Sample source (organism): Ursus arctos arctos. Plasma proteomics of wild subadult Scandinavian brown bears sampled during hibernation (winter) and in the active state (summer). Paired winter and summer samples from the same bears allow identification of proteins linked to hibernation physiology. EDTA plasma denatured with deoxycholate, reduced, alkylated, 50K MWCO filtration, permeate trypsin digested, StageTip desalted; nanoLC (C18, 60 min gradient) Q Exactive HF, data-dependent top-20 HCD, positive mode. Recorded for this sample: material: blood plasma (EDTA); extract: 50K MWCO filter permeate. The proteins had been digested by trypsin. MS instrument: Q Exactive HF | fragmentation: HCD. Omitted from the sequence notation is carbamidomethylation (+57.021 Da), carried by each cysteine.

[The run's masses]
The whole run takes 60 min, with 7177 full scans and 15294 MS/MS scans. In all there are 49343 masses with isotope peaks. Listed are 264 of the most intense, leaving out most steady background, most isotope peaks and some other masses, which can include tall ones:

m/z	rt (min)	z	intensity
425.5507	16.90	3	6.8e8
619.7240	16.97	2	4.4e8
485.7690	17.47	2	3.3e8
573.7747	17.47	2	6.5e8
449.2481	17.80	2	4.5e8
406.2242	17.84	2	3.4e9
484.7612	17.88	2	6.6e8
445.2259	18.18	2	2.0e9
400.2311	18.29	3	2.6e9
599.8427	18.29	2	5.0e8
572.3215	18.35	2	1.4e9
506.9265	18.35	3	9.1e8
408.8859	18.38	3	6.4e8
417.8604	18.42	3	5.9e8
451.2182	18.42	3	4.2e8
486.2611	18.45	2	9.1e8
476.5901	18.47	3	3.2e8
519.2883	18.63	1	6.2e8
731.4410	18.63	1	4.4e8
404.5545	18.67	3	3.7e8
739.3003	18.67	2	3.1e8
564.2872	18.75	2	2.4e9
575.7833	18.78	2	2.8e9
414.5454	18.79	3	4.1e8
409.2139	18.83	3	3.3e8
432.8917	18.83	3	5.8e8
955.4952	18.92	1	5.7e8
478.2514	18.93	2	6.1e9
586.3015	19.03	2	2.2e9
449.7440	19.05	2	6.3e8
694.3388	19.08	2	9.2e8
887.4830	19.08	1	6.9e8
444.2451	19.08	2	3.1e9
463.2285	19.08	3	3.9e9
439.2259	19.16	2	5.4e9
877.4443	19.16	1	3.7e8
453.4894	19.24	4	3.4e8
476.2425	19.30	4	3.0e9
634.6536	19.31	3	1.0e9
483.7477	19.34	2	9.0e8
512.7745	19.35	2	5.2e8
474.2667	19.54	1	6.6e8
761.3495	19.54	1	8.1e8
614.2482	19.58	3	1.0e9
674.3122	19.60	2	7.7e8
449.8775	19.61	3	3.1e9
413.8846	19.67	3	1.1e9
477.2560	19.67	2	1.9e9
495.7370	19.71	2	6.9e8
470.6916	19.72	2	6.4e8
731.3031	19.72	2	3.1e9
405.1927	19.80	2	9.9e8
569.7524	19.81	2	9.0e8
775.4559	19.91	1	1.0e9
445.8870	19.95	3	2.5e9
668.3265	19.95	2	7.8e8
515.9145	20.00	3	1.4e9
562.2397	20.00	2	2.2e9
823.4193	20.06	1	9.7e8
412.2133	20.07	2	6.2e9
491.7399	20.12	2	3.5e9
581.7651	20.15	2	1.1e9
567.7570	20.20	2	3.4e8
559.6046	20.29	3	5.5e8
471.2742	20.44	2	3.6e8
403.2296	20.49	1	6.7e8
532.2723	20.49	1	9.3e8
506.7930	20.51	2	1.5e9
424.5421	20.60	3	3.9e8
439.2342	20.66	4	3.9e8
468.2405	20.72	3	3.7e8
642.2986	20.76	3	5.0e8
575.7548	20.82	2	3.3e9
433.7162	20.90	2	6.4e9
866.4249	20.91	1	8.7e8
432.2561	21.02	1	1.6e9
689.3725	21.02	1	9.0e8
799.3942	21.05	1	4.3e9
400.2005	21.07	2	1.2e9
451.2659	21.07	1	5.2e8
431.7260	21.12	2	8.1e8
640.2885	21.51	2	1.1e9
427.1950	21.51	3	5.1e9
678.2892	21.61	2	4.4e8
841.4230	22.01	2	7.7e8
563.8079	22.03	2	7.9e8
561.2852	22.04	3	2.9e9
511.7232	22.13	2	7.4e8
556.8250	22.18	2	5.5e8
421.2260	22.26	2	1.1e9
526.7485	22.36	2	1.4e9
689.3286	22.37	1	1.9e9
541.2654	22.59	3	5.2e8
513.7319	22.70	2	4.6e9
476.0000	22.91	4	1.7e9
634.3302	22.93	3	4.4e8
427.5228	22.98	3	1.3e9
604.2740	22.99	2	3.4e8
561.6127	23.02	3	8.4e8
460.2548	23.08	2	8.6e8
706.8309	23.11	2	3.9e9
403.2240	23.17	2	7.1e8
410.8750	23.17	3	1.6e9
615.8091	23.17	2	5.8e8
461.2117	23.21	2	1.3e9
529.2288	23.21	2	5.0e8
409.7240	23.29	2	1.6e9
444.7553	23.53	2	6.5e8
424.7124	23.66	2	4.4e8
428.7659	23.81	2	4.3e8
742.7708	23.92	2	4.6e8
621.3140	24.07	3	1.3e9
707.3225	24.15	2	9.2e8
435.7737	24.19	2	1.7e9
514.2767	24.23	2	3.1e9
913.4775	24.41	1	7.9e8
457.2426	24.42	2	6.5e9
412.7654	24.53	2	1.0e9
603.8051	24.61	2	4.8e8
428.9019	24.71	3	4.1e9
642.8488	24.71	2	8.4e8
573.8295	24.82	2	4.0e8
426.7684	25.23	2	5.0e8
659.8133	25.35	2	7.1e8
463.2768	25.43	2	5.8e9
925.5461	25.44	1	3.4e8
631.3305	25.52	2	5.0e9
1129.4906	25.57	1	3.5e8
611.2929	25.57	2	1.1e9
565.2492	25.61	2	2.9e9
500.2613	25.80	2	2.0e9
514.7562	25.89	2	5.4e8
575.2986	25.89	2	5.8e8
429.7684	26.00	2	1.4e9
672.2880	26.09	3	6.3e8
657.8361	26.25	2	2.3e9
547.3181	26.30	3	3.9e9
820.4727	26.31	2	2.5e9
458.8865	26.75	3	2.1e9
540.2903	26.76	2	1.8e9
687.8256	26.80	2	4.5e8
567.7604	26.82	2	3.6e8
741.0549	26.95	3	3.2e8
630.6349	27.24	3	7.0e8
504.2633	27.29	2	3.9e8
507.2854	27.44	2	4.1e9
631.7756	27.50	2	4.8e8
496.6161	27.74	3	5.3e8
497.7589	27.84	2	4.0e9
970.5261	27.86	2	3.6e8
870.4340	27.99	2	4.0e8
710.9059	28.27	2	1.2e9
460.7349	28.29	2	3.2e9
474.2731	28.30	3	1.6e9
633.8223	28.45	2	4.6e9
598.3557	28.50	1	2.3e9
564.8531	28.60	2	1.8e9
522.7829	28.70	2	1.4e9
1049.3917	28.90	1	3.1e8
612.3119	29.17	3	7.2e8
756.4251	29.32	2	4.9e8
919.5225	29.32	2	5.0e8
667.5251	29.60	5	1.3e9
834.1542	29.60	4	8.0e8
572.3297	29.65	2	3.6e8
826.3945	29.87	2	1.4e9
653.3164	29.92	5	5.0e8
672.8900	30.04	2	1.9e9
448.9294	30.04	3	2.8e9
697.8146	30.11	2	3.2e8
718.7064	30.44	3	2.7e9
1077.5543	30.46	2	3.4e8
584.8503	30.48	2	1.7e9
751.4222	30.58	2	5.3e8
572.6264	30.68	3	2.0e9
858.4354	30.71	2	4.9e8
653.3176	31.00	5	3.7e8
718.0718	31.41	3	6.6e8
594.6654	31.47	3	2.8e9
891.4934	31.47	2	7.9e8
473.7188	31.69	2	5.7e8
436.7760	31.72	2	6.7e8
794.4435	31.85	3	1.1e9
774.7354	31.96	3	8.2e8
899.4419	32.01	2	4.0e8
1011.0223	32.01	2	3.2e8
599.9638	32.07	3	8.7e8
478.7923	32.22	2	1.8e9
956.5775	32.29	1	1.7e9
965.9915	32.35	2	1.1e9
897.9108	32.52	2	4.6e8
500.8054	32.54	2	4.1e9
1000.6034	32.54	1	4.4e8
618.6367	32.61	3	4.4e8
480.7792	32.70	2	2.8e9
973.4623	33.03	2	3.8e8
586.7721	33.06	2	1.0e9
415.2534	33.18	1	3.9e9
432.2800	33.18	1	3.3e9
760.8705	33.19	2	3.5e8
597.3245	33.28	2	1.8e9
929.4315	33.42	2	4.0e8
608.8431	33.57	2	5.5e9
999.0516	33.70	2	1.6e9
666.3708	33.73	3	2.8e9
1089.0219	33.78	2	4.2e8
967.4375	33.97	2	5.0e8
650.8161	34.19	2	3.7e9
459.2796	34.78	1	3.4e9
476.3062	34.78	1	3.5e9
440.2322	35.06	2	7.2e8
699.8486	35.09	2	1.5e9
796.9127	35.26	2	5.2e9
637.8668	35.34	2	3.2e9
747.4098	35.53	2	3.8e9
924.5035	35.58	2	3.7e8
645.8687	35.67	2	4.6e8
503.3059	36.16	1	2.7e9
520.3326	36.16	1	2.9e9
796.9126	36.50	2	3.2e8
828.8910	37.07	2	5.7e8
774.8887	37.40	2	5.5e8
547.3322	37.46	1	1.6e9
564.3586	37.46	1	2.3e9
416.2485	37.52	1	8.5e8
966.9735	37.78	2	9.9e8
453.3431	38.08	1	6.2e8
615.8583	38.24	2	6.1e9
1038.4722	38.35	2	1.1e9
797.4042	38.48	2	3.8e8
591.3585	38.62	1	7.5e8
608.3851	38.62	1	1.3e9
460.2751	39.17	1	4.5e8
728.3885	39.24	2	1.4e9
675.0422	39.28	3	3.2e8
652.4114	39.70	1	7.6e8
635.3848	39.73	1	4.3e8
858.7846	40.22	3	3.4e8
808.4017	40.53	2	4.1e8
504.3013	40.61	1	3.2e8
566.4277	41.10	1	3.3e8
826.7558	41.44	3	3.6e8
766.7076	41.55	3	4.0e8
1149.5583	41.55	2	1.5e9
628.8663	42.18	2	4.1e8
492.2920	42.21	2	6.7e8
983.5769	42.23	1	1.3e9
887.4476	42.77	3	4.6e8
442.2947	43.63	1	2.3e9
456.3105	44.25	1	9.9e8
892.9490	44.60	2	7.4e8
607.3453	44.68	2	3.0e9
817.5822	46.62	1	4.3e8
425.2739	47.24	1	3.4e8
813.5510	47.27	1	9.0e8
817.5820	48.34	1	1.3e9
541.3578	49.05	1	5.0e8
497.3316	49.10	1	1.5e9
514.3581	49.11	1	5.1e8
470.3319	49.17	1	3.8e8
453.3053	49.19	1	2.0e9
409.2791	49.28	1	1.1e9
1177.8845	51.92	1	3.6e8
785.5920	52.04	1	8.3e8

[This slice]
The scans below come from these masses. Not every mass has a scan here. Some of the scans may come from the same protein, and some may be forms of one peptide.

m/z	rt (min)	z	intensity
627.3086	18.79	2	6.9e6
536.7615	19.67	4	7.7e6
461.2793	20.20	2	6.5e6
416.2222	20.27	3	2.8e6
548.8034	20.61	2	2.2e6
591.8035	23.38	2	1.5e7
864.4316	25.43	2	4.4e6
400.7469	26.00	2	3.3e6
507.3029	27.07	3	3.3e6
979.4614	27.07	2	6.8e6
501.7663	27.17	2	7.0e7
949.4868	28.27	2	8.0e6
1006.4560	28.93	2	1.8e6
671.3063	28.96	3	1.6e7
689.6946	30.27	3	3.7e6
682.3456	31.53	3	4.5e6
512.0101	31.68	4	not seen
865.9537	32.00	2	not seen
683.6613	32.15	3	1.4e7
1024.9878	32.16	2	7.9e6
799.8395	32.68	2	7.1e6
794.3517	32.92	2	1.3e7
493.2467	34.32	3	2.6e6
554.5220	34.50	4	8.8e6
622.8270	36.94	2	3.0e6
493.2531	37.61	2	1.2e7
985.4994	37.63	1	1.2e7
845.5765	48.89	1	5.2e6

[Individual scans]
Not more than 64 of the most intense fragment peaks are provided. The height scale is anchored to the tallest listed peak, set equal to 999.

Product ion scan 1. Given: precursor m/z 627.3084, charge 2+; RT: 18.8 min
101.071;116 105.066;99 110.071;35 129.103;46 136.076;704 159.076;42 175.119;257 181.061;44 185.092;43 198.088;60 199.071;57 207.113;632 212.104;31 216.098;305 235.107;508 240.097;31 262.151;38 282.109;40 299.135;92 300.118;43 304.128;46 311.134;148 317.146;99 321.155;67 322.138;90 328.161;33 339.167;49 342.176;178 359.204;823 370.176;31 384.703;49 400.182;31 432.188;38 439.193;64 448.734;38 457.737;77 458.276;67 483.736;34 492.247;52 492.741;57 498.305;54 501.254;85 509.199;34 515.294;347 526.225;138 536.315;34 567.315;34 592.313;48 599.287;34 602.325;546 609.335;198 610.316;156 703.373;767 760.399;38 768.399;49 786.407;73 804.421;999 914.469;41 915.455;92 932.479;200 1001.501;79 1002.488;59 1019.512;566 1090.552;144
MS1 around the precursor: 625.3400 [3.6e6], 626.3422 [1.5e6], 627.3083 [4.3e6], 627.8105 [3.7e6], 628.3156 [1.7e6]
Candidate: YASQTTSGVPSR (75%)
Fragment ions: y1 = 175.119, y2 = 262.151, y3 = 359.204, y4 = 458.276, y5 = 515.294, y6 = 602.325, y7 = 703.373, y8 = 804.421, y9 = 932.479, y10 = 1019.512, y11 = 1090.552, b2 = 235.107, b3 = 322.138, y3-NH3 = 342.176, y8-H2O = 786.407, y9-H2O = 914.469, y9-NH3 = 915.455, y9-H2O²⁺ = 457.737, y10-H2O = 1001.501, y10-NH3 = 1002.488, y10-H2O²⁺ = 501.254, b3-H2O = 304.128, b4-H2O = 432.188, a2 = 207.113, internal AS = 159.076, internal PS = 185.092, internal SQ-H2O = 198.088, internal SQ = 216.098, internal SQT-H2O = 299.135, internal SQT = 317.146, Imm-Q = 101.071, Imm-Y = 136.076

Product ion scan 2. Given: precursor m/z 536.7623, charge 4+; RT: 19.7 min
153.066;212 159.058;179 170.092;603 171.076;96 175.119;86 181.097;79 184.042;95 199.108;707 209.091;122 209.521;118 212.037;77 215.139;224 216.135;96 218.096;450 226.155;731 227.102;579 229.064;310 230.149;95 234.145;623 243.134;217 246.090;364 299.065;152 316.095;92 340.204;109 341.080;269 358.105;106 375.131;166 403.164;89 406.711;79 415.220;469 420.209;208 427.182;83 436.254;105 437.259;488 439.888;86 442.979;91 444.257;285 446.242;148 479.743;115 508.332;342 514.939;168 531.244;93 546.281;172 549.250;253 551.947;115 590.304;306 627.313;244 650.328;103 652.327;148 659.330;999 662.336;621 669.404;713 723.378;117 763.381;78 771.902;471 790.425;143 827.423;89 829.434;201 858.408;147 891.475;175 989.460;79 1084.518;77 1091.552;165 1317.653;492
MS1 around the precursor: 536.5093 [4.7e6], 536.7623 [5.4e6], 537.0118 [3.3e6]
Candidate: DMEPEPKPEAETKLEGESK (90%)
Source protein: Apolipoprotein E (APOE, A0A384BKM2, Ursus maritimus)
Fragment ions: y2 = 234.145, y4 = 420.209, y5 = 549.250, y6 = 662.336, y7 = 790.425, y8 = 891.475, y8²⁺ = 446.242, y10 = 1091.552, y10²⁺ = 546.281, y12 = 1317.653, y12²⁺ = 659.330, y12³⁺ = 439.888, y13²⁺ = 723.378, y14²⁺ = 771.902, y14³⁺ = 514.939, y16³⁺ = 590.304, y16⁴⁺ = 442.979, y2-H2O = 216.135, y5-H2O = 531.244, y12-H2O²⁺ = 650.328, y15-H2O²⁺ = 827.423, b2-H2O = 229.064, b3-H2O = 358.105, internal PEAE = 427.182, internal PKPEAE = 652.327

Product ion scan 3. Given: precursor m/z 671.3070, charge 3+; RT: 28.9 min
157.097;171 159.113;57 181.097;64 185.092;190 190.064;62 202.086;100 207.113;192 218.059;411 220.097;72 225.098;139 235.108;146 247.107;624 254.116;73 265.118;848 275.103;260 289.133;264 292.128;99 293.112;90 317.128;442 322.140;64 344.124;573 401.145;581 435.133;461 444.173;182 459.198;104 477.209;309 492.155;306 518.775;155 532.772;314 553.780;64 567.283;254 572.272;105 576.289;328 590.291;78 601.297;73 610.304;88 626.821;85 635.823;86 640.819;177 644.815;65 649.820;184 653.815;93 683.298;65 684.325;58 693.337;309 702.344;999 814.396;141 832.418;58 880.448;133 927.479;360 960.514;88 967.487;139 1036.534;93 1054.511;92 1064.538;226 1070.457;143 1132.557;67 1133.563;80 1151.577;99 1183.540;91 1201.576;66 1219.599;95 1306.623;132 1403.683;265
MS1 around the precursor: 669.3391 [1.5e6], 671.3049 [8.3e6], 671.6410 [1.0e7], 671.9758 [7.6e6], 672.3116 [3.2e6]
Candidate: EYCGVPSSGDKELLHSFS (99%)
Source protein: Protein AMBP (LOC103678663, A0A384DH26, Ursus maritimus)
Fragment ions: y4 = 477.209, y5 = 590.291, y7 = 832.418, y8 = 960.514, y10 = 1132.557, y11 = 1219.599, y11²⁺ = 610.304, y12 = 1306.623, y12²⁺ = 653.815, y13 = 1403.683, y13²⁺ = 702.344, b2 = 293.112, y2-H2O = 235.108, y3-H2O = 322.140, y4-H2O = 459.198, y11-H2O = 1201.576, y11-H2O²⁺ = 601.297, y12-H2O²⁺ = 644.815, y13-H2O²⁺ = 693.337, b2-H2O = 275.103, b3-H2O = 435.133, b4-H2O = 492.155, a2 = 265.118, internal GV = 157.097, internal PS = 185.092, internal CG-CO = 190.064, internal CG = 218.059, internal HS = 225.098, internal CGV = 317.128, internal PSSGD = 444.173, y10 iso1 = 1133.563

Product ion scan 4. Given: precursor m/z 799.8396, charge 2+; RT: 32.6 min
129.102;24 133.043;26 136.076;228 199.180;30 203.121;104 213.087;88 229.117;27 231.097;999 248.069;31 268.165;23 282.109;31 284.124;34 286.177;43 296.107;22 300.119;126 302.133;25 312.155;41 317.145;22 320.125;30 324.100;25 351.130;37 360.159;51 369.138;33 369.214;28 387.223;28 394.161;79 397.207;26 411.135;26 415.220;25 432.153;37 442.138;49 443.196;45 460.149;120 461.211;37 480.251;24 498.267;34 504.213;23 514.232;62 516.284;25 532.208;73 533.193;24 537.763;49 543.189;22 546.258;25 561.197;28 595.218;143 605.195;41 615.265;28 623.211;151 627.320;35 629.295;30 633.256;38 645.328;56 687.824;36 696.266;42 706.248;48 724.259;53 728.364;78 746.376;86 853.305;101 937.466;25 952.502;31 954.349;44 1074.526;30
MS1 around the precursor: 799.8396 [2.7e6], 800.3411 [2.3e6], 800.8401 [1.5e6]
Candidate: MVETALTPDSCYPD (90%)
Source protein: Joining chain of multimeric IgA and IgM (JCHAIN, A0A452QYQ7, Ursus americanus)
Fragment ions: y2 = 231.097, y3 = 394.161, y7 = 853.305, y8 = 954.349, b3 = 360.159, b4 = 461.211, b6 = 645.328, b7 = 746.376, y2-H2O = 213.087, y5-H2O = 623.211, b4-H2O = 443.196, b5-H2O = 514.232, b6-H2O = 627.320, b7-H2O = 728.364, a2 = 203.121, internal VE = 229.117, internal SC = 248.069, internal TAL-H2O = 268.165, internal PDS-H2O = 282.109, internal ETA-H2O = 284.124, internal TAL = 286.177, internal CY-CO = 296.107, internal PDS = 300.119, internal ETA = 302.133, internal CY = 324.100, internal TALT = 387.223, internal SCY = 411.135, internal ETAL = 415.220, internal PDSC = 460.149, Imm-C(cam) = 133.043, Imm-Y = 136.076

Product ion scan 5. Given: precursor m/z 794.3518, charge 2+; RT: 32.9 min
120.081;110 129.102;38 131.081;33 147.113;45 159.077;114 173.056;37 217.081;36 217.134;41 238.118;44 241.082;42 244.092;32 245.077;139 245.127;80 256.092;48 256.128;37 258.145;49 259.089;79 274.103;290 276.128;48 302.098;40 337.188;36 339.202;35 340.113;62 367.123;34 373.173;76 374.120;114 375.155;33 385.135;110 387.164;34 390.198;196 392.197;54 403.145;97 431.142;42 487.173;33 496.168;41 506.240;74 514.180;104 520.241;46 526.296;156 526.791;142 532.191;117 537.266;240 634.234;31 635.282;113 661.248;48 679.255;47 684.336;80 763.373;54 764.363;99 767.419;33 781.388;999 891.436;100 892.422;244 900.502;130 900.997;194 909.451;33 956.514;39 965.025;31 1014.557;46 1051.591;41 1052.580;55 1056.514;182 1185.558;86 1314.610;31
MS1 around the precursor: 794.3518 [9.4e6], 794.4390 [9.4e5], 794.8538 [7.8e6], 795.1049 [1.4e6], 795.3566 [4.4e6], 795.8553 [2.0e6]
Candidate: TGDEEFQPFFNEK (99%)
Source protein: Prothrombin (F2, A0A8M1GH29, Ursus maritimus)
Fragment ions: y1 = 147.113, y3 = 390.198, y4 = 537.266, y5 = 684.336, y6 = 781.388, y7 = 909.451, y8 = 1056.514, y9 = 1185.558, y10 = 1314.610, b2 = 159.077, b3 = 274.103, b4 = 403.145, b5 = 532.191, b6 = 679.255, y1-H2O = 129.102, y2-H2O = 258.145, y3-NH3 = 373.173, y4-NH3 = 520.241, y6-H2O = 763.373, y6-NH3 = 764.363, y7-H2O = 891.436, y7-NH3 = 892.422, b3-H2O = 256.092, b4-H2O = 385.135, b5-H2O = 514.180, b6-H2O = 661.248, a2 = 131.081, internal GD = 173.056, internal DE-CO = 217.081, internal PF-CO = 217.134, internal NE = 244.092, internal DE = 245.077, internal PF = 245.127, internal GDE = 302.098, internal DEE = 374.120, internal PFF = 392.197, internal GDEE = 431.142, internal PFFN = 506.240, internal PFFNE = 635.282, Imm-F = 120.081

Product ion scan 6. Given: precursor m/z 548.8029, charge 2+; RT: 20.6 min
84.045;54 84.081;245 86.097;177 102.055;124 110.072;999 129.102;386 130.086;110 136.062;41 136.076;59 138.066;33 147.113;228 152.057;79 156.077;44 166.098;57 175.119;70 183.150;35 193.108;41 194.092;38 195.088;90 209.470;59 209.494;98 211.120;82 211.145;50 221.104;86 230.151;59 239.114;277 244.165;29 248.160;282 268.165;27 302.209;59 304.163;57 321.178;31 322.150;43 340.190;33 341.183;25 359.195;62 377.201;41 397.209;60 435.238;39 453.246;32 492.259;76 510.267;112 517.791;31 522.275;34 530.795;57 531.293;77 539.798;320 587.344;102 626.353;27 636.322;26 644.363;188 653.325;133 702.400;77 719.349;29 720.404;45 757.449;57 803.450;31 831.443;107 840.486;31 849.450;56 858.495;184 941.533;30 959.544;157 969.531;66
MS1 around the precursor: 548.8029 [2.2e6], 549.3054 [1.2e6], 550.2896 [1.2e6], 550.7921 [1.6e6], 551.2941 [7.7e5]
Candidate: HTTLGPLETK (99%)
Source protein: Complement C8 alpha chain (C8A, A0A452Q7B8, Ursus americanus)
Fragment ions: y1 = 147.113, y2 = 248.160, y3 = 377.201, y5 = 587.344, y6 = 644.363, y7 = 757.449, y8 = 858.495, y9 = 959.544, b2 = 239.114, b4 = 453.246, b5 = 510.267, b6²⁺ = 304.163, b7 = 720.404, b8 = 849.450, y1-H2O = 129.102, y1-NH3 = 130.086, y2-H2O = 230.151, y3-H2O = 359.195, y6-H2O = 626.353, y8-H2O = 840.486, y9-H2O = 941.533, b2-H2O = 221.104, b3-H2O = 322.150, b4-H2O = 435.238, b5-H2O = 492.259, b7-H2O = 702.400, b8-H2O = 831.443, a2 = 211.120, precursor-H2O²⁺ = 539.798, internal PL-CO = 183.150, internal PL = 211.145, internal LGP = 268.165, internal PLE = 340.190, internal GPLE = 397.209, Imm-E-H2O = 84.045, Imm-K-NH3 = 84.081, Imm-L/I = 86.097, Imm-E = 102.055, Imm-H = 110.072

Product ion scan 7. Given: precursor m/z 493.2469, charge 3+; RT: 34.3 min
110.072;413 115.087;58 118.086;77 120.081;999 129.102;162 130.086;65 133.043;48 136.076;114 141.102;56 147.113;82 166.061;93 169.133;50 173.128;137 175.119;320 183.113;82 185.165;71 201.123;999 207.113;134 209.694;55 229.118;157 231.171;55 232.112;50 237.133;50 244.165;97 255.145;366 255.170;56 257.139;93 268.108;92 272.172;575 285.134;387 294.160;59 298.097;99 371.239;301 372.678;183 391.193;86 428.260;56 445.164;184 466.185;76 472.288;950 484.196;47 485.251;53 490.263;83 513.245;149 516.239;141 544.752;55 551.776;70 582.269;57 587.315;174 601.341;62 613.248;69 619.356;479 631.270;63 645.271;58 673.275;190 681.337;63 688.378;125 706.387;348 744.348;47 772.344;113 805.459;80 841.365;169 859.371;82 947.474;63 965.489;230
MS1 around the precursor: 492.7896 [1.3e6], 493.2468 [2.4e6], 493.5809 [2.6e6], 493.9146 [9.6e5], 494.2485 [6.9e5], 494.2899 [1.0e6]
Candidate: DLFHCVSFTVPR (99%)
Source protein: a variant or close relative of Alpha-2-macroglobulin (LOC103669158, A0A384CLK6, Ursus maritimus)
Fragment ions: y1 = 175.119, y2 = 272.172, y3 = 371.239, y4 = 472.288, y5 = 619.356, y6 = 706.387, y7 = 805.459, y8 = 965.489, y9²⁺ = 551.776, b2 = 229.118, b4 = 513.245, b5 = 673.275, b6 = 772.344, b7 = 859.371, y2-NH3 = 255.145, y5-H2O = 601.341, y6-H2O = 688.378, y8-H2O = 947.474, b7-H2O = 841.365, a2 = 201.123, a4 = 485.251, a6 = 744.348, internal FH-CO = 257.139, internal FH = 285.134, internal HC = 298.097, internal FHC = 445.164, internal HCVS = 484.196, Imm-H = 110.072, Imm-F = 120.081, Imm-C(cam) = 133.043

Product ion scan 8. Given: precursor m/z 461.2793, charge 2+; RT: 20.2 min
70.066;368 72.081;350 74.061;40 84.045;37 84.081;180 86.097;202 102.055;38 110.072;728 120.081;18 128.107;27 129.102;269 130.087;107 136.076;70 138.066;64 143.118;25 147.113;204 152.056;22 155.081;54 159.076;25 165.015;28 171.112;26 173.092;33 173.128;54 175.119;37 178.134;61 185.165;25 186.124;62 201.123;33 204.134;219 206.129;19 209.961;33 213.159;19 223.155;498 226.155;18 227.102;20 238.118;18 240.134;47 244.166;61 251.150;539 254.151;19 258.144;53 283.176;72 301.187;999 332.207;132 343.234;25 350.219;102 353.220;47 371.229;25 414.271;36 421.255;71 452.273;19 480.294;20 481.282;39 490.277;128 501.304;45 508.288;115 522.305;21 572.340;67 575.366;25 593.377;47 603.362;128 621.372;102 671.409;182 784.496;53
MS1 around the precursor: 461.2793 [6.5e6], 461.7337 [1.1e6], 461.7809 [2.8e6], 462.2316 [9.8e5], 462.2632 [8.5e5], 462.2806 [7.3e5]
Candidate: HLVASLPGK (99%)
Source protein: Corticosteroid-binding globulin (Serpina6, B2D1U1, Ursus arctos)
Fragment ions: y1 = 147.113, y2 = 204.134, y3 = 301.187, y4 = 414.271, y5 = 501.304, y6 = 572.340, y7 = 671.409, y8 = 784.496, b2 = 251.150, b3 = 350.219, b4 = 421.255, b5 = 508.288, b6 = 621.372, y1-H2O = 129.102, y1-NH3 = 130.087, y2-H2O = 186.124, y3-H2O = 283.176, b3-H2O = 332.207, b5-H2O = 490.277, b6-H2O = 603.362, a2 = 223.155, a5 = 480.294, a6 = 593.377, precursor-H2O²⁺ = 452.273, internal VA-CO = 143.118, internal PG = 155.081, internal AS = 159.076, internal VA = 171.112, internal SL-CO = 173.128, internal LV-CO = 185.165, internal SL = 201.123, internal LV = 213.159, internal VAS-H2O = 240.134, internal VAS = 258.144, internal LVAS = 371.229, Imm-P = 70.066, Imm-V = 72.081, Imm-K-NH3 = 84.081, Imm-L/I = 86.097, Imm-H = 110.072

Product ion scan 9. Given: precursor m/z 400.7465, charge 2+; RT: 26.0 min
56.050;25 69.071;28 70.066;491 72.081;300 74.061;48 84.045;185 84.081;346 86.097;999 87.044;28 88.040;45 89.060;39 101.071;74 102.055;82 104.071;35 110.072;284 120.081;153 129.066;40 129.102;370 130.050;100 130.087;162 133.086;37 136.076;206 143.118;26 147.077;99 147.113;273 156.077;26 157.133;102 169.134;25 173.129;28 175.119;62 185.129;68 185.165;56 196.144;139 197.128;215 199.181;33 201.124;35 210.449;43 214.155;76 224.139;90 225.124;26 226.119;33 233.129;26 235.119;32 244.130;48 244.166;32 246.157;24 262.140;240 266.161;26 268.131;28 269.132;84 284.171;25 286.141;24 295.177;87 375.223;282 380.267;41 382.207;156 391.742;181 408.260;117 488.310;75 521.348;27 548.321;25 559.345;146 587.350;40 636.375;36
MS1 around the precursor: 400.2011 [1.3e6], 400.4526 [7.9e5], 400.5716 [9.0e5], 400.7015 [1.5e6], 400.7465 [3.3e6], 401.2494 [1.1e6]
Candidate: QLAILDK (99%)
Source protein: Vitamin K-dependent protein S (PROS1, A0A384D6Q6, Ursus maritimus)
Fragment ions: y1 = 147.113, y2 = 262.140, y3 = 375.223, y4 = 488.310, y5 = 559.345, y1-H2O = 129.102, y1-NH3 = 130.087, y2-H2O = 244.130, b2-H2O = 224.139, b2-NH3 = 225.124, b3-H2O = 295.177, b4-H2O = 408.260, b5-H2O = 521.348, b6-H2O = 636.375, a1 = 101.071, a2 = 214.155, precursor-H2O²⁺ = 391.742, internal LA-CO = 157.133, internal LA = 185.129, Imm-Q-NH3 = 84.045, Imm-K-NH3 = 84.081, Imm-L/I = 86.097, Imm-D = 88.040

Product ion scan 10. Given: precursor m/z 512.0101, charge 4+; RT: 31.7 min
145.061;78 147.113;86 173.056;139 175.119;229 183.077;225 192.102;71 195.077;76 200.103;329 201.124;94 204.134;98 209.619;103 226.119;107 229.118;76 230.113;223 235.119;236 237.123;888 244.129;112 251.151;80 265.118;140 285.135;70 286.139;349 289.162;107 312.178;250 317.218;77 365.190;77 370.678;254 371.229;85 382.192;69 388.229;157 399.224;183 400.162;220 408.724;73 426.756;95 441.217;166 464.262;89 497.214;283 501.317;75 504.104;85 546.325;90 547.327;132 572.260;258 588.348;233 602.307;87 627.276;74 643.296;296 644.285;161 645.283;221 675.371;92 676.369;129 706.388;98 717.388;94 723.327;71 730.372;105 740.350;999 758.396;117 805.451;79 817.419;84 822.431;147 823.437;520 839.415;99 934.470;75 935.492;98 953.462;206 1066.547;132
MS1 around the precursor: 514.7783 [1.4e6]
Candidate: DGVTQELVHLNVPAMEHR (99%)
Source protein: Alpha-1-B glycoprotein (A1BG, A0A452RZP9, Ursus americanus)
Fragment ions: y1 = 175.119, y2 = 312.178, y3 = 441.217, y4 = 572.260, y5 = 643.296, y6 = 740.350, y6²⁺ = 370.678, y7 = 839.415, y8 = 953.462, y9 = 1066.547, y10²⁺ = 602.307, b2 = 173.056, y6-NH3 = 723.327, a2 = 145.061, a3 = 244.129, internal HLN = 365.190, internal VHLN = 464.262

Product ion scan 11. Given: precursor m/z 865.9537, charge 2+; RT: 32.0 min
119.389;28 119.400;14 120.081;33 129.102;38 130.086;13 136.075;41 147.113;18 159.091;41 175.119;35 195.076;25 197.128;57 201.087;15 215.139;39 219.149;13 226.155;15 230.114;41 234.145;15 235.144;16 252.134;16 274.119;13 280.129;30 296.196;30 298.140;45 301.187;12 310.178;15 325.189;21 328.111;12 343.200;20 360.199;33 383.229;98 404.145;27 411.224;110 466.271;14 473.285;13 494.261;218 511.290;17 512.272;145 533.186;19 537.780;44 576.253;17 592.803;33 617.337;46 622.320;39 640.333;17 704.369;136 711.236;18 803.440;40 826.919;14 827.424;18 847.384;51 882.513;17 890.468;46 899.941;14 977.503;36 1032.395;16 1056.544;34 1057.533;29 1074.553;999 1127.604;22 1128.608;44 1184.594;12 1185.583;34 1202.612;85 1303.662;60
Candidate: QSVLTQPSSVSGSLGQR (99%)
Source protein: Ig-like domain-containing protein (A0A452RJL6, Ursus americanus)
Fragment ions: y1 = 175.119, y3 = 360.199, y4 = 473.285, y6 = 617.337, y7 = 704.369, y8 = 803.440, y9 = 890.468, y10 = 977.503, y11 = 1074.553, y11²⁺ = 537.780, y12 = 1202.612, y13 = 1303.662, y11-H2O = 1056.544, y11-NH3 = 1057.533, y12-H2O = 1184.594, y12-NH3 = 1185.583, y12-H2O²⁺ = 592.803, b3-NH3 = 298.140, b4-NH3 = 411.224, b5-H2O = 511.290, b5-NH3 = 512.272, b6-NH3 = 640.333, internal LT-H2O = 197.128, internal LT = 215.139, internal TQ = 230.114, internal LTQ-H2O = 325.189, internal LTQ = 343.200

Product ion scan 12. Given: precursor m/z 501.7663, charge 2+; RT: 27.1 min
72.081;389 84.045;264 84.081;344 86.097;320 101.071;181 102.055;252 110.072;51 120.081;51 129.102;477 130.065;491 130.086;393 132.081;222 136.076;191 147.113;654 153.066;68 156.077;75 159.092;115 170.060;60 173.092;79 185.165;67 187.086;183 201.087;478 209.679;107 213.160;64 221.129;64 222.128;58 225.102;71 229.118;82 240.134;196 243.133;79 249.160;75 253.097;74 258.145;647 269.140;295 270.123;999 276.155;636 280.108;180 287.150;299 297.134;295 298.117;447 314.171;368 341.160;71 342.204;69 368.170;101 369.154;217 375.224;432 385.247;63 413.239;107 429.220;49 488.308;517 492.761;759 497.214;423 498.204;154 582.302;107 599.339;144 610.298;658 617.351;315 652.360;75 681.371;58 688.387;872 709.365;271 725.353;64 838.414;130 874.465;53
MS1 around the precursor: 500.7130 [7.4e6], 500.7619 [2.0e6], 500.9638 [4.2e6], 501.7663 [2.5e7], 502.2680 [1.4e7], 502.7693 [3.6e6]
Candidate: QWAELVEK (99%)
Source protein: Apolipoprotein E (APOE, A0A384BKM2, Ursus maritimus)
Fragment ions: y1 = 147.113, y2 = 276.155, y3 = 375.224, y4 = 488.308, y5 = 617.351, y6 = 688.387, y7 = 874.465, y1-H2O = 129.102, y1-NH3 = 130.086, y2-H2O = 258.145, y5-H2O = 599.339, y7-NH3²⁺ = 429.220, b2-H2O = 297.134, b2-NH3 = 298.117, b3-H2O = 368.170, b3-NH3 = 369.154, b4-H2O = 497.214, b5-H2O = 610.298, b6-H2O = 709.365, b7-H2O = 838.414, a1 = 101.071, a2 = 287.150, precursor-H2O²⁺ = 492.761, internal AE-CO = 173.092, internal LV-CO = 185.165, internal AE = 201.087, internal LV = 213.160, internal VE = 229.118, internal EL = 243.133, internal AEL = 314.171, internal ELV = 342.204, internal AELV = 413.239, Imm-V = 72.081, Imm-E-H2O = 84.045, Imm-K-NH3 = 84.081, Imm-L/I = 86.097, Imm-E = 102.055, Imm-W = 159.092

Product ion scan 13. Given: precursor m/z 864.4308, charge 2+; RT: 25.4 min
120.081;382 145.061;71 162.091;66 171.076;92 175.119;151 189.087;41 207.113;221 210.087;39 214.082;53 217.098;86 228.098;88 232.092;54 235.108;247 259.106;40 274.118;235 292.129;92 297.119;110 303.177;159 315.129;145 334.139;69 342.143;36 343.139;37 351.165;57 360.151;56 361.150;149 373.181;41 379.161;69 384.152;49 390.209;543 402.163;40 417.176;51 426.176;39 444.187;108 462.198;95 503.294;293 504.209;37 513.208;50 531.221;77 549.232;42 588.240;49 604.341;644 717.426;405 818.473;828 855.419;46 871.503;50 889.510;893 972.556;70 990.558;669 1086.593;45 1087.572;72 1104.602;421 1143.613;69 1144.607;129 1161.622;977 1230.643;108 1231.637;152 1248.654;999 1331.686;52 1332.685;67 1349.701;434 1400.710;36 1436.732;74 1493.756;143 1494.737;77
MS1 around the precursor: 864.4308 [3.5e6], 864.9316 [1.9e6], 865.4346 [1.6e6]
Candidate: FSGSTSGNTATLTISGAR (75%)
Fragment ions: y1 = 175.119, y3 = 303.177, y4 = 390.209, y5 = 503.294, y6 = 604.341, y7 = 717.426, y8 = 818.473, y9 = 889.510, y10 = 990.558, y11 = 1104.602, y12 = 1161.622, y13 = 1248.654, y14 = 1349.701, y15 = 1436.732, y16 = 1493.756, b2 = 235.108, b3 = 292.129, b4 = 379.161, y4-NH3 = 373.181, y9-H2O = 871.503, y10-H2O = 972.556, y11-H2O = 1086.593, y11-NH3 = 1087.572, y12-H2O = 1143.613, y13-H2O = 1230.643, y13-NH3 = 1231.637, y14-H2O = 1331.686, y14-NH3 = 1332.685, b2-H2O = 217.098, b3-H2O = 274.118, b4-H2O = 361.150, b5-H2O = 462.198, b6-H2O = 549.232, a2 = 207.113, a4 = 351.165, precursor-H2O²⁺ = 855.419, internal SG = 145.061, internal ST-H2O = 171.076, internal ST = 189.087, internal SGS-H2O = 214.082, internal SGS = 232.092, internal SGN = 259.106, internal TSGN = 360.151, Imm-F = 120.081

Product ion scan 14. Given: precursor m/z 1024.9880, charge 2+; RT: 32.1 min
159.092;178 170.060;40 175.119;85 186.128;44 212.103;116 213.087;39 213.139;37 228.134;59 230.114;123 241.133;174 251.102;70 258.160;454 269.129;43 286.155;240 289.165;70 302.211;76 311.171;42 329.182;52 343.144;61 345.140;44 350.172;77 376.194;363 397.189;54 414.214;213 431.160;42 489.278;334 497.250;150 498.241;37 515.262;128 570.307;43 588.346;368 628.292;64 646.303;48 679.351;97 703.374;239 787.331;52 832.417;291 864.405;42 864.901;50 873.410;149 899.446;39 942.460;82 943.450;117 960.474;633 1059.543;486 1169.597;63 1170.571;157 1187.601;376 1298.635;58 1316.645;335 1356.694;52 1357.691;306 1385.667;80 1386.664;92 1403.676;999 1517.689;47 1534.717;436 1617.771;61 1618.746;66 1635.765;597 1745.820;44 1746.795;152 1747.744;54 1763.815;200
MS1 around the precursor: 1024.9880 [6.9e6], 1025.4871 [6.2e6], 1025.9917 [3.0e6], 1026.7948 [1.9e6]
Candidate: WVQTMSEQVQEDVLSNR (99%)
Source protein: Apolipoprotein E (APOE, A0A384BKM2, Ursus maritimus)
Fragment ions: y1 = 175.119, y2 = 289.165, y3 = 376.194, y4 = 489.278, y5 = 588.346, y6 = 703.374, y7 = 832.417, y8 = 960.474, y9 = 1059.543, y10 = 1187.601, y11 = 1316.645, y12 = 1403.676, y13 = 1534.717, y14 = 1635.765, y15 = 1763.815, b2 = 286.155, b3 = 414.214, b4 = 515.262, b5 = 646.303, y8-H2O = 942.460, y8-NH3 = 943.450, y10-H2O = 1169.597, y10-NH3 = 1170.571, y11-H2O = 1298.635, y12-H2O = 1385.667, y13-NH3 = 1517.689, y14-NH3 = 1618.746, y15-H2O = 1745.820, y15-NH3 = 1746.795, y15-H2O²⁺ = 873.410, b3-NH3 = 397.189, b4-H2O = 497.250, b5-H2O = 628.292, a2 = 258.160, internal QT-H2O = 212.103, internal VQ = 228.134, internal QT = 230.114, internal VQT-H2O = 311.171, internal VQT = 329.182, internal SEQ = 345.140, Imm-W = 159.092, y12-H2O iso1 = 1386.664

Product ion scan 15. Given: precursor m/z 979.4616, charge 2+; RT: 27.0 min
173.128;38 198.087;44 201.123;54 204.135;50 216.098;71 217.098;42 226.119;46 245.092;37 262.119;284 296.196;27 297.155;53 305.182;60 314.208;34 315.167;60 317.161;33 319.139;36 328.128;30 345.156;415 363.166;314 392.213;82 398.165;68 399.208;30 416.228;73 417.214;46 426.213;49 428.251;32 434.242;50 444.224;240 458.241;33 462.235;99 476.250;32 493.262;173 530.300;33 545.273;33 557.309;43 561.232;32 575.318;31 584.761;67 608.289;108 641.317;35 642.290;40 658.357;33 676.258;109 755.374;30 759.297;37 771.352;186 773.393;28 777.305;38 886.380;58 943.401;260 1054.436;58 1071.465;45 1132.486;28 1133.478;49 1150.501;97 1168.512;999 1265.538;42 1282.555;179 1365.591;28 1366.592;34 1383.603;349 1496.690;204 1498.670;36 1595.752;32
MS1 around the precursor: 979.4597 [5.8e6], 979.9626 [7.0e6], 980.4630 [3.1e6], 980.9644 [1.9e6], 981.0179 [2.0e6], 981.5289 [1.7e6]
Candidate: FNTVITNPQGDYDTSTGK (99%)
Source protein: Uncharacterized protein LOC103666572 (LOC103666572, A0A384CEH5, Ursus maritimus)
Fragment ions: y2 = 204.135, y3 = 305.182, y4 = 392.213, y5 = 493.262, y6 = 608.289, y7 = 771.352, y8 = 886.380, y9 = 943.401, y10 = 1071.465, y11 = 1168.512, y11²⁺ = 584.761, y12 = 1282.555, y13 = 1383.603, y14 = 1496.690, y15 = 1595.752, b2 = 262.119, b3 = 363.166, b4 = 462.235, b5 = 575.318, y10-NH3 = 1054.436, y11-H2O = 1150.501, y12-NH3 = 1265.538, y13-H2O = 1365.591, b2-NH3 = 245.092, b3-H2O = 345.156, b4-H2O = 444.224, b5-H2O = 557.309, b6-H2O = 658.357, a4 = 434.242, internal TV-CO = 173.128, internal NT-H2O = 198.087, internal TV = 201.123, internal NT = 216.098, internal PQ = 226.119, internal TVI-H2O = 296.196, internal NTV-H2O = 297.155, internal TVI = 314.208, internal NTV = 315.167, internal PQGD = 398.165, internal NTVI = 428.251, internal PQGDY = 561.232, internal PQGDYD = 676.258, y13-H2O iso1 = 1366.592

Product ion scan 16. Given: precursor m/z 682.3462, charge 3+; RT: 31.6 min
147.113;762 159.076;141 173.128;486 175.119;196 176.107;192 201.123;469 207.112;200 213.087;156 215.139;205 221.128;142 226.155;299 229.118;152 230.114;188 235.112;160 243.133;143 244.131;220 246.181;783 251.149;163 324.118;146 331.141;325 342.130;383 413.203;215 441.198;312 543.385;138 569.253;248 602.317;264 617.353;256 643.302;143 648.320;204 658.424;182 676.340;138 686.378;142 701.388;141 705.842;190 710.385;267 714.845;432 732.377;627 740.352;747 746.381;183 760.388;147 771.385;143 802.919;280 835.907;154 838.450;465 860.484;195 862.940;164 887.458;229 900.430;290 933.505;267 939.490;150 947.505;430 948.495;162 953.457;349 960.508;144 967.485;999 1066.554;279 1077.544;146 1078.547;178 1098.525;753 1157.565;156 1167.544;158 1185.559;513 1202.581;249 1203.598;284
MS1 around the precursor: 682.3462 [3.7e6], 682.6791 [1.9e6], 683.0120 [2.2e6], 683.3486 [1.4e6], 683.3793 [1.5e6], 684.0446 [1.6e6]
The same neutral mass as scan 10, at another charge and at about the same time. Recurring here: that scan's y1, y5, y6, y8, y9 and y10²⁺.
Candidate: DGVTQELVHLNVPAMEHR (90%)
Source protein: Alpha-1-B glycoprotein (A1BG, A0A452RZP9, Ursus americanus)
Fragment ions: y1 = 175.119, y5 = 643.302, y6 = 740.352, y8 = 953.457, y9 = 1066.554, y10 = 1203.598, y10²⁺ = 602.317, y15²⁺ = 887.458, b15²⁺ = 802.919, a3 = 244.131, precursor-H2O³⁺ = 676.340

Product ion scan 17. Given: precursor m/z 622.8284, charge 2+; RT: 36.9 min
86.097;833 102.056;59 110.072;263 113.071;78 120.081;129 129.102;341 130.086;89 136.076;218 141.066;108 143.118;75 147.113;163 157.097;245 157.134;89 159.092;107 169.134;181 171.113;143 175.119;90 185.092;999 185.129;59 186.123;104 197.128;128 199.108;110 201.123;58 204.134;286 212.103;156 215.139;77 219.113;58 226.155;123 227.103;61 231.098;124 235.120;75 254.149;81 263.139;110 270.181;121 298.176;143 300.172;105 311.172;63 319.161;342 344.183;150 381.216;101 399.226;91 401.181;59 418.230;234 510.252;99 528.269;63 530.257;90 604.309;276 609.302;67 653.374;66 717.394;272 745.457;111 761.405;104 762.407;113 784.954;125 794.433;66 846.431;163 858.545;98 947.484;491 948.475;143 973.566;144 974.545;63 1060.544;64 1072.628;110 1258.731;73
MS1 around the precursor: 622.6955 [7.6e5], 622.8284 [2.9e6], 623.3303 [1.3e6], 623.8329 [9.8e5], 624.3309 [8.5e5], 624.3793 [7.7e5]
Candidate: (+26.02)-TGITELWVDGK (85%)
Source protein: Pentraxin family member (CRP, A0A452R8V7, Ursus americanus)
Fragment ions: y1 = 147.113, y2 = 204.134, y3 = 319.161, y4 = 418.230, y5 = 604.309, y6 = 717.394, y7 = 846.431, y8 = 947.484, b2 = 185.092, b3 = 298.176, b4 = 399.226, b5 = 528.269, y1-H2O = 129.102, y1-NH3 = 130.086, y2-H2O = 186.123, b4-H2O = 381.216, b5-H2O = 510.252, a2 = 157.097, a3 = 270.181, internal GI-CO = 143.118, internal GI = 171.113, internal IT-H2O = 197.128, internal IT = 215.139, internal TE = 231.098, internal LW = 300.172, internal ITE = 344.183, internal WVD = 401.181, Imm-L/I = 86.097, Imm-E = 102.056, Imm-W = 159.092

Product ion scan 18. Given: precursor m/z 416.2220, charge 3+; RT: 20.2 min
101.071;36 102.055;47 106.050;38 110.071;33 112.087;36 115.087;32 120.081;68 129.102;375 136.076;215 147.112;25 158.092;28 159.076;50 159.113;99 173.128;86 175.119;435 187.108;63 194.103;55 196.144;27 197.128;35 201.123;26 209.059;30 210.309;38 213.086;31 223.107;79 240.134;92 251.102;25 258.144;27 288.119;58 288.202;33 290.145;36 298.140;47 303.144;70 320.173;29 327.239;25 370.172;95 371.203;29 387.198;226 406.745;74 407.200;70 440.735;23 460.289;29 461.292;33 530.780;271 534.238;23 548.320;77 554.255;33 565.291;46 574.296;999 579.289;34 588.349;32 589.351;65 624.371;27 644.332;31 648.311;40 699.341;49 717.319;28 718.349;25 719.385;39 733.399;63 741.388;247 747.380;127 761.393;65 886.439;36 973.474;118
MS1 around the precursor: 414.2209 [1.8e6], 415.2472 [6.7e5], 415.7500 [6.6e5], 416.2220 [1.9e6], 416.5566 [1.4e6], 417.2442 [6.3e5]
Candidate: VSYRPSGIPDR (75%)
Fragment ions: y1 = 175.119, y2 = 290.145, y3 = 387.198, y3²⁺ = 194.103, y6 = 644.332, y7 = 741.388, y9²⁺ = 530.780, y10²⁺ = 574.296, b2 = 187.108, b7 = 747.380, y1-NH3 = 158.092, y3-NH3 = 370.172, y8-NH3²⁺ = 440.735, y10-H2O²⁺ = 565.291, a2 = 159.113, a7 = 719.385, internal PD = 213.086, internal SY-CO = 223.107, internal SGI-H2O = 240.134, internal SY = 251.102, internal SGI = 258.144, internal YR = 320.173, Imm-R-NH3 = 112.087, Imm-Y = 136.076

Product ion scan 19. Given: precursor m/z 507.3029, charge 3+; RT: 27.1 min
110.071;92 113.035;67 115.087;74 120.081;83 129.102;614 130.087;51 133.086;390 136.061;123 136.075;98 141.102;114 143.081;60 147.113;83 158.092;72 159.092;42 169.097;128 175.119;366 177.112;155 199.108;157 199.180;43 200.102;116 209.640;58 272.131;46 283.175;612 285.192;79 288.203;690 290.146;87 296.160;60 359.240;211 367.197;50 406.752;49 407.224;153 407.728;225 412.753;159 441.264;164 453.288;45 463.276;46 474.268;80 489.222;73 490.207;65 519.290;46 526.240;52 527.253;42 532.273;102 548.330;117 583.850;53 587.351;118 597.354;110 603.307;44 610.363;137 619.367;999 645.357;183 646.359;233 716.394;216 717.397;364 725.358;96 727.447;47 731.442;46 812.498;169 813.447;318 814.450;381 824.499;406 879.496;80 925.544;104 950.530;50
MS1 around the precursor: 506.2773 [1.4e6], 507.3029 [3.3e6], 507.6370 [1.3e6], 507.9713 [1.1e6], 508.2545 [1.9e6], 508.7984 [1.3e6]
Candidate: no confident match

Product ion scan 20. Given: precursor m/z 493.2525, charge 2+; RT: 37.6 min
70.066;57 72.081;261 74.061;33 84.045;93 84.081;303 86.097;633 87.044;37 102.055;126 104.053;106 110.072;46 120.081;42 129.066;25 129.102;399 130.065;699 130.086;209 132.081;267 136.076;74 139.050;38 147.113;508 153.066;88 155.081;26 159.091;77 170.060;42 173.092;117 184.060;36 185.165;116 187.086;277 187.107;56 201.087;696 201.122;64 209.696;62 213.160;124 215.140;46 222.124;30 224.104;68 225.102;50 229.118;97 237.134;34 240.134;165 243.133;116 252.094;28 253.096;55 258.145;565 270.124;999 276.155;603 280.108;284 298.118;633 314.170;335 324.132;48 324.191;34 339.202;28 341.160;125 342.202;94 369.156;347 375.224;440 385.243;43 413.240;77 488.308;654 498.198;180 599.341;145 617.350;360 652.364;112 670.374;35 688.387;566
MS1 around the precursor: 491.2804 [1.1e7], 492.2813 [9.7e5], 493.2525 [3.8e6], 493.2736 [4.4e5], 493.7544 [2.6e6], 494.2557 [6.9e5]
Relative to scan 12, the neutral mass is about 17.03 Da lighter. Shared peaks include scan 12's y1, y2, y3, y4, y5 and y6.
Candidate: (-17.03)-QWAELVEK (99%)
Source protein: Apolipoprotein E (APOE, A0A384BKM2, Ursus maritimus)
Fragment ions: y1 = 147.113, y2 = 276.155, y3 = 375.224, y4 = 488.308, y5 = 617.350, y6 = 688.387, b2 = 298.118, b3 = 369.156, b4 = 498.198, y1-H2O = 129.102, y1-NH3 = 130.086, y2-H2O = 258.145, y5-H2O = 599.341, y6-H2O = 670.374, b2-H2O = 280.108, a1 = 84.045, a2 = 270.124, a3 = 341.160, internal AE-CO = 173.092, internal LV-CO = 185.165, internal AE = 201.087, internal VE-CO = 201.122, internal LV = 213.160, internal EL-CO = 215.140, internal VE = 229.118, internal EL = 243.133, internal AEL = 314.170, internal ELV-H2O = 324.191, internal ELV = 342.202, internal AELV = 413.240, Imm-V = 72.081, Imm-K-NH3 = 84.081, Imm-L/I = 86.097, Imm-E = 102.055, Imm-W = 159.091

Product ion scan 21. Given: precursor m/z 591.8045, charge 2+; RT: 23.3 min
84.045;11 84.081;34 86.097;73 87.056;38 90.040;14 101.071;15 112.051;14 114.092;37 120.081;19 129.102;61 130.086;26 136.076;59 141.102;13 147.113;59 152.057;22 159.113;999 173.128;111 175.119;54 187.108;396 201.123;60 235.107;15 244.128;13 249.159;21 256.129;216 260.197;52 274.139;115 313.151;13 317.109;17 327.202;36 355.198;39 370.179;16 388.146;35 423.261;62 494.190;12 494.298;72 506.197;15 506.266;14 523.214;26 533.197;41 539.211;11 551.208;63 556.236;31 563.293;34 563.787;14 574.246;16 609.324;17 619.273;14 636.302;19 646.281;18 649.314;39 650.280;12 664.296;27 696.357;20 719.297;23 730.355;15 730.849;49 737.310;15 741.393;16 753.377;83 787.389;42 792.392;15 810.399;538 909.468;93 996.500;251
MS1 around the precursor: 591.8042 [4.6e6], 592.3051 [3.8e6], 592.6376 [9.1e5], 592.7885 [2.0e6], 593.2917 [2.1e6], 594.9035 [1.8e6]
Candidate: SVSVGGSDAYIK (99%)
Source protein: Pentraxin family member (CRP, A0A452R8V7, Ursus americanus)
Fragment ions: y1 = 147.113, y2 = 260.197, y3 = 423.261, y4 = 494.298, y5 = 609.324, y6 = 696.357, y7 = 753.377, y8 = 810.399, y9 = 909.468, y10 = 996.500, b2 = 187.108, b3 = 274.139, y1-H2O = 129.102, y1-NH3 = 130.086, y8-H2O = 792.392, b3-H2O = 256.129, b4-H2O = 355.198, a2 = 159.113, internal AY = 235.107, internal SVG = 244.128, internal GGSD = 317.109, Imm-K-NH3 = 84.081, Imm-L/I = 86.097, Imm-Y = 136.076

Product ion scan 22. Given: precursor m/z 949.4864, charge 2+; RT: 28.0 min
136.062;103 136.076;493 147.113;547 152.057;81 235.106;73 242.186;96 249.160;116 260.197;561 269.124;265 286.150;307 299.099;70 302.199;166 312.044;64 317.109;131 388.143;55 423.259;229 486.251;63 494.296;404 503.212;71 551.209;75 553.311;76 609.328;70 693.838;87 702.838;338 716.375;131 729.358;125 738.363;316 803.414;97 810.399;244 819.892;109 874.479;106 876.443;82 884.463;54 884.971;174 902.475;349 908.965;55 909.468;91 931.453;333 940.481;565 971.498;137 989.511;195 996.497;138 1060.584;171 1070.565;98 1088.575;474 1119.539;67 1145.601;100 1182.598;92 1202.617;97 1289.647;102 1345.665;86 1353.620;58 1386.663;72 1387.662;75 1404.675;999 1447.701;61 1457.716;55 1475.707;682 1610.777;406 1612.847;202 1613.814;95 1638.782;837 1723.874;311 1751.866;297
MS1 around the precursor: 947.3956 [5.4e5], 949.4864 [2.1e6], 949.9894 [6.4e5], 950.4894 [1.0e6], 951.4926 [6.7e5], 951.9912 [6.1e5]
Against scan 21, this peptide measures about 715.36 Da heavier. Recurring here: that scan's y1, y2, y3, y4, y5, y8, y9 and y10. Moved by the same mass: scan 21's b2 to 902.475 (b8 here), b3 to 989.511 (b9 here).
Candidate: ERPGLYSVSVGGSDAYIK (99%)
Source protein: Pentraxin family member (CRP, A0A452R8V7, Ursus americanus)
Fragment ions: y1 = 147.113, y2 = 260.197, y3 = 423.259, y4 = 494.296, y5 = 609.328, y8 = 810.399, y9 = 909.468, y10 = 996.497, y12 = 1182.598, y13 = 1345.665, y16 = 1612.847, y17²⁺ = 884.971, b2 = 286.150, b5 = 553.311, b6 = 716.375, b7 = 803.414, b8 = 902.475, b9 = 989.511, b10 = 1088.575, b11 = 1145.601, b12 = 1202.617, b13 = 1289.647, b14 = 1404.675, b14²⁺ = 702.838, b15 = 1475.707, b15²⁺ = 738.363, b16 = 1638.782, b16²⁺ = 819.892, b17 = 1751.866, b17²⁺ = 876.443, y2-H2O = 242.186, b2-NH3 = 269.124, b8-H2O = 884.463, b9-H2O = 971.498, b9-H2O²⁺ = 486.251, b10-H2O = 1070.565, b14-H2O = 1386.663, b14-NH3 = 1387.662, b14-H2O²⁺ = 693.838, b15-H2O = 1457.716, b15-H2O²⁺ = 729.358, a8 = 874.479, a10 = 1060.584, a16 = 1610.777, a17 = 1723.874, precursor-H2O²⁺ = 940.481, internal AY = 235.106, internal GGSD = 317.109, Imm-Y = 136.076

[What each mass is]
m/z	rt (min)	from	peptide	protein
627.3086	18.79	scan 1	YASQTTSGVPSR (uncertain)	-
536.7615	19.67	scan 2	DMEPEPKPEAETKLEGESK	APOE
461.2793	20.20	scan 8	HLVASLPGK	Serpina6
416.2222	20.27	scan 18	VSYRPSGIPDR (uncertain)	-
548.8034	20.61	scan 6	HTTLGPLETK	C8A
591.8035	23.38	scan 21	SVSVGGSDAYIK	CRP
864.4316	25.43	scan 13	FSGSTSGNTATLTISGAR (uncertain)	-
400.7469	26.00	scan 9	QLAILDK	PROS1
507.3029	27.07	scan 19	no label	-
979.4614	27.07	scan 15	FNTVITNPQGDYDTSTGK	Uncharacterized protein LOC103666572 (A0A384CEH5)
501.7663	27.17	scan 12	QWAELVEK	APOE
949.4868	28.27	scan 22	ERPGLYSVSVGGSDAYIK	CRP
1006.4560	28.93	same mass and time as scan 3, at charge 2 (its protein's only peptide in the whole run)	EYCGVPSSGDKELLHSFS	Protein AMBP (A0A384DH26) (rests on one peptide)
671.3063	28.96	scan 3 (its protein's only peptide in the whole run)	EYCGVPSSGDKELLHSFS	Protein AMBP (A0A384DH26) (rests on one peptide)
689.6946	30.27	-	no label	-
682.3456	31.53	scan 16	DGVTQELVHLNVPAMEHR	A1BG
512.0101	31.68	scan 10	DGVTQELVHLNVPAMEHR	A1BG
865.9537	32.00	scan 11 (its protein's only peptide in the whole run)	QSVLTQPSSVSGSLGQR	Ig-like domain-containing protein (A0A452RJL6) (rests on one peptide)
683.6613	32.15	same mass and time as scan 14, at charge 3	WVQTMSEQVQEDVLSNR	APOE
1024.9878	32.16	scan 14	WVQTMSEQVQEDVLSNR	APOE
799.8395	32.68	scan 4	MVETALTPDSCYPD	JCHAIN
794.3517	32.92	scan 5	TGDEEFQPFFNEK	Prothrombin (A0A8M1GH29)
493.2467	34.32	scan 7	DLFHCVSFTVPR	a variant or close relative of Alpha-2-macroglobulin (A0A384CLK6)
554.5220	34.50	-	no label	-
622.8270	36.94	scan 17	(+26.02)-TGITELWVDGK	CRP
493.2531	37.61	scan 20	(-17.03)-QWAELVEK	APOE
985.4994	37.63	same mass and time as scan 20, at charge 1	(-17.03)-QWAELVEK	APOE
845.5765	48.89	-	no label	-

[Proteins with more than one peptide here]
- Scans 2, 12, 14 and 20: 3 peptides of Apolipoprotein E (APOE, A0A384BKM2, Ursus maritimus). These scans cover residues 19-37, 63-79 and 299-306 of its 323 residues.
- Scans 17, 21 and 22: 3 peptides of Pentraxin family member (CRP, A0A452R8V7, Ursus americanus). These scans cover residues 85-102 and 121-131 of its 223 residues.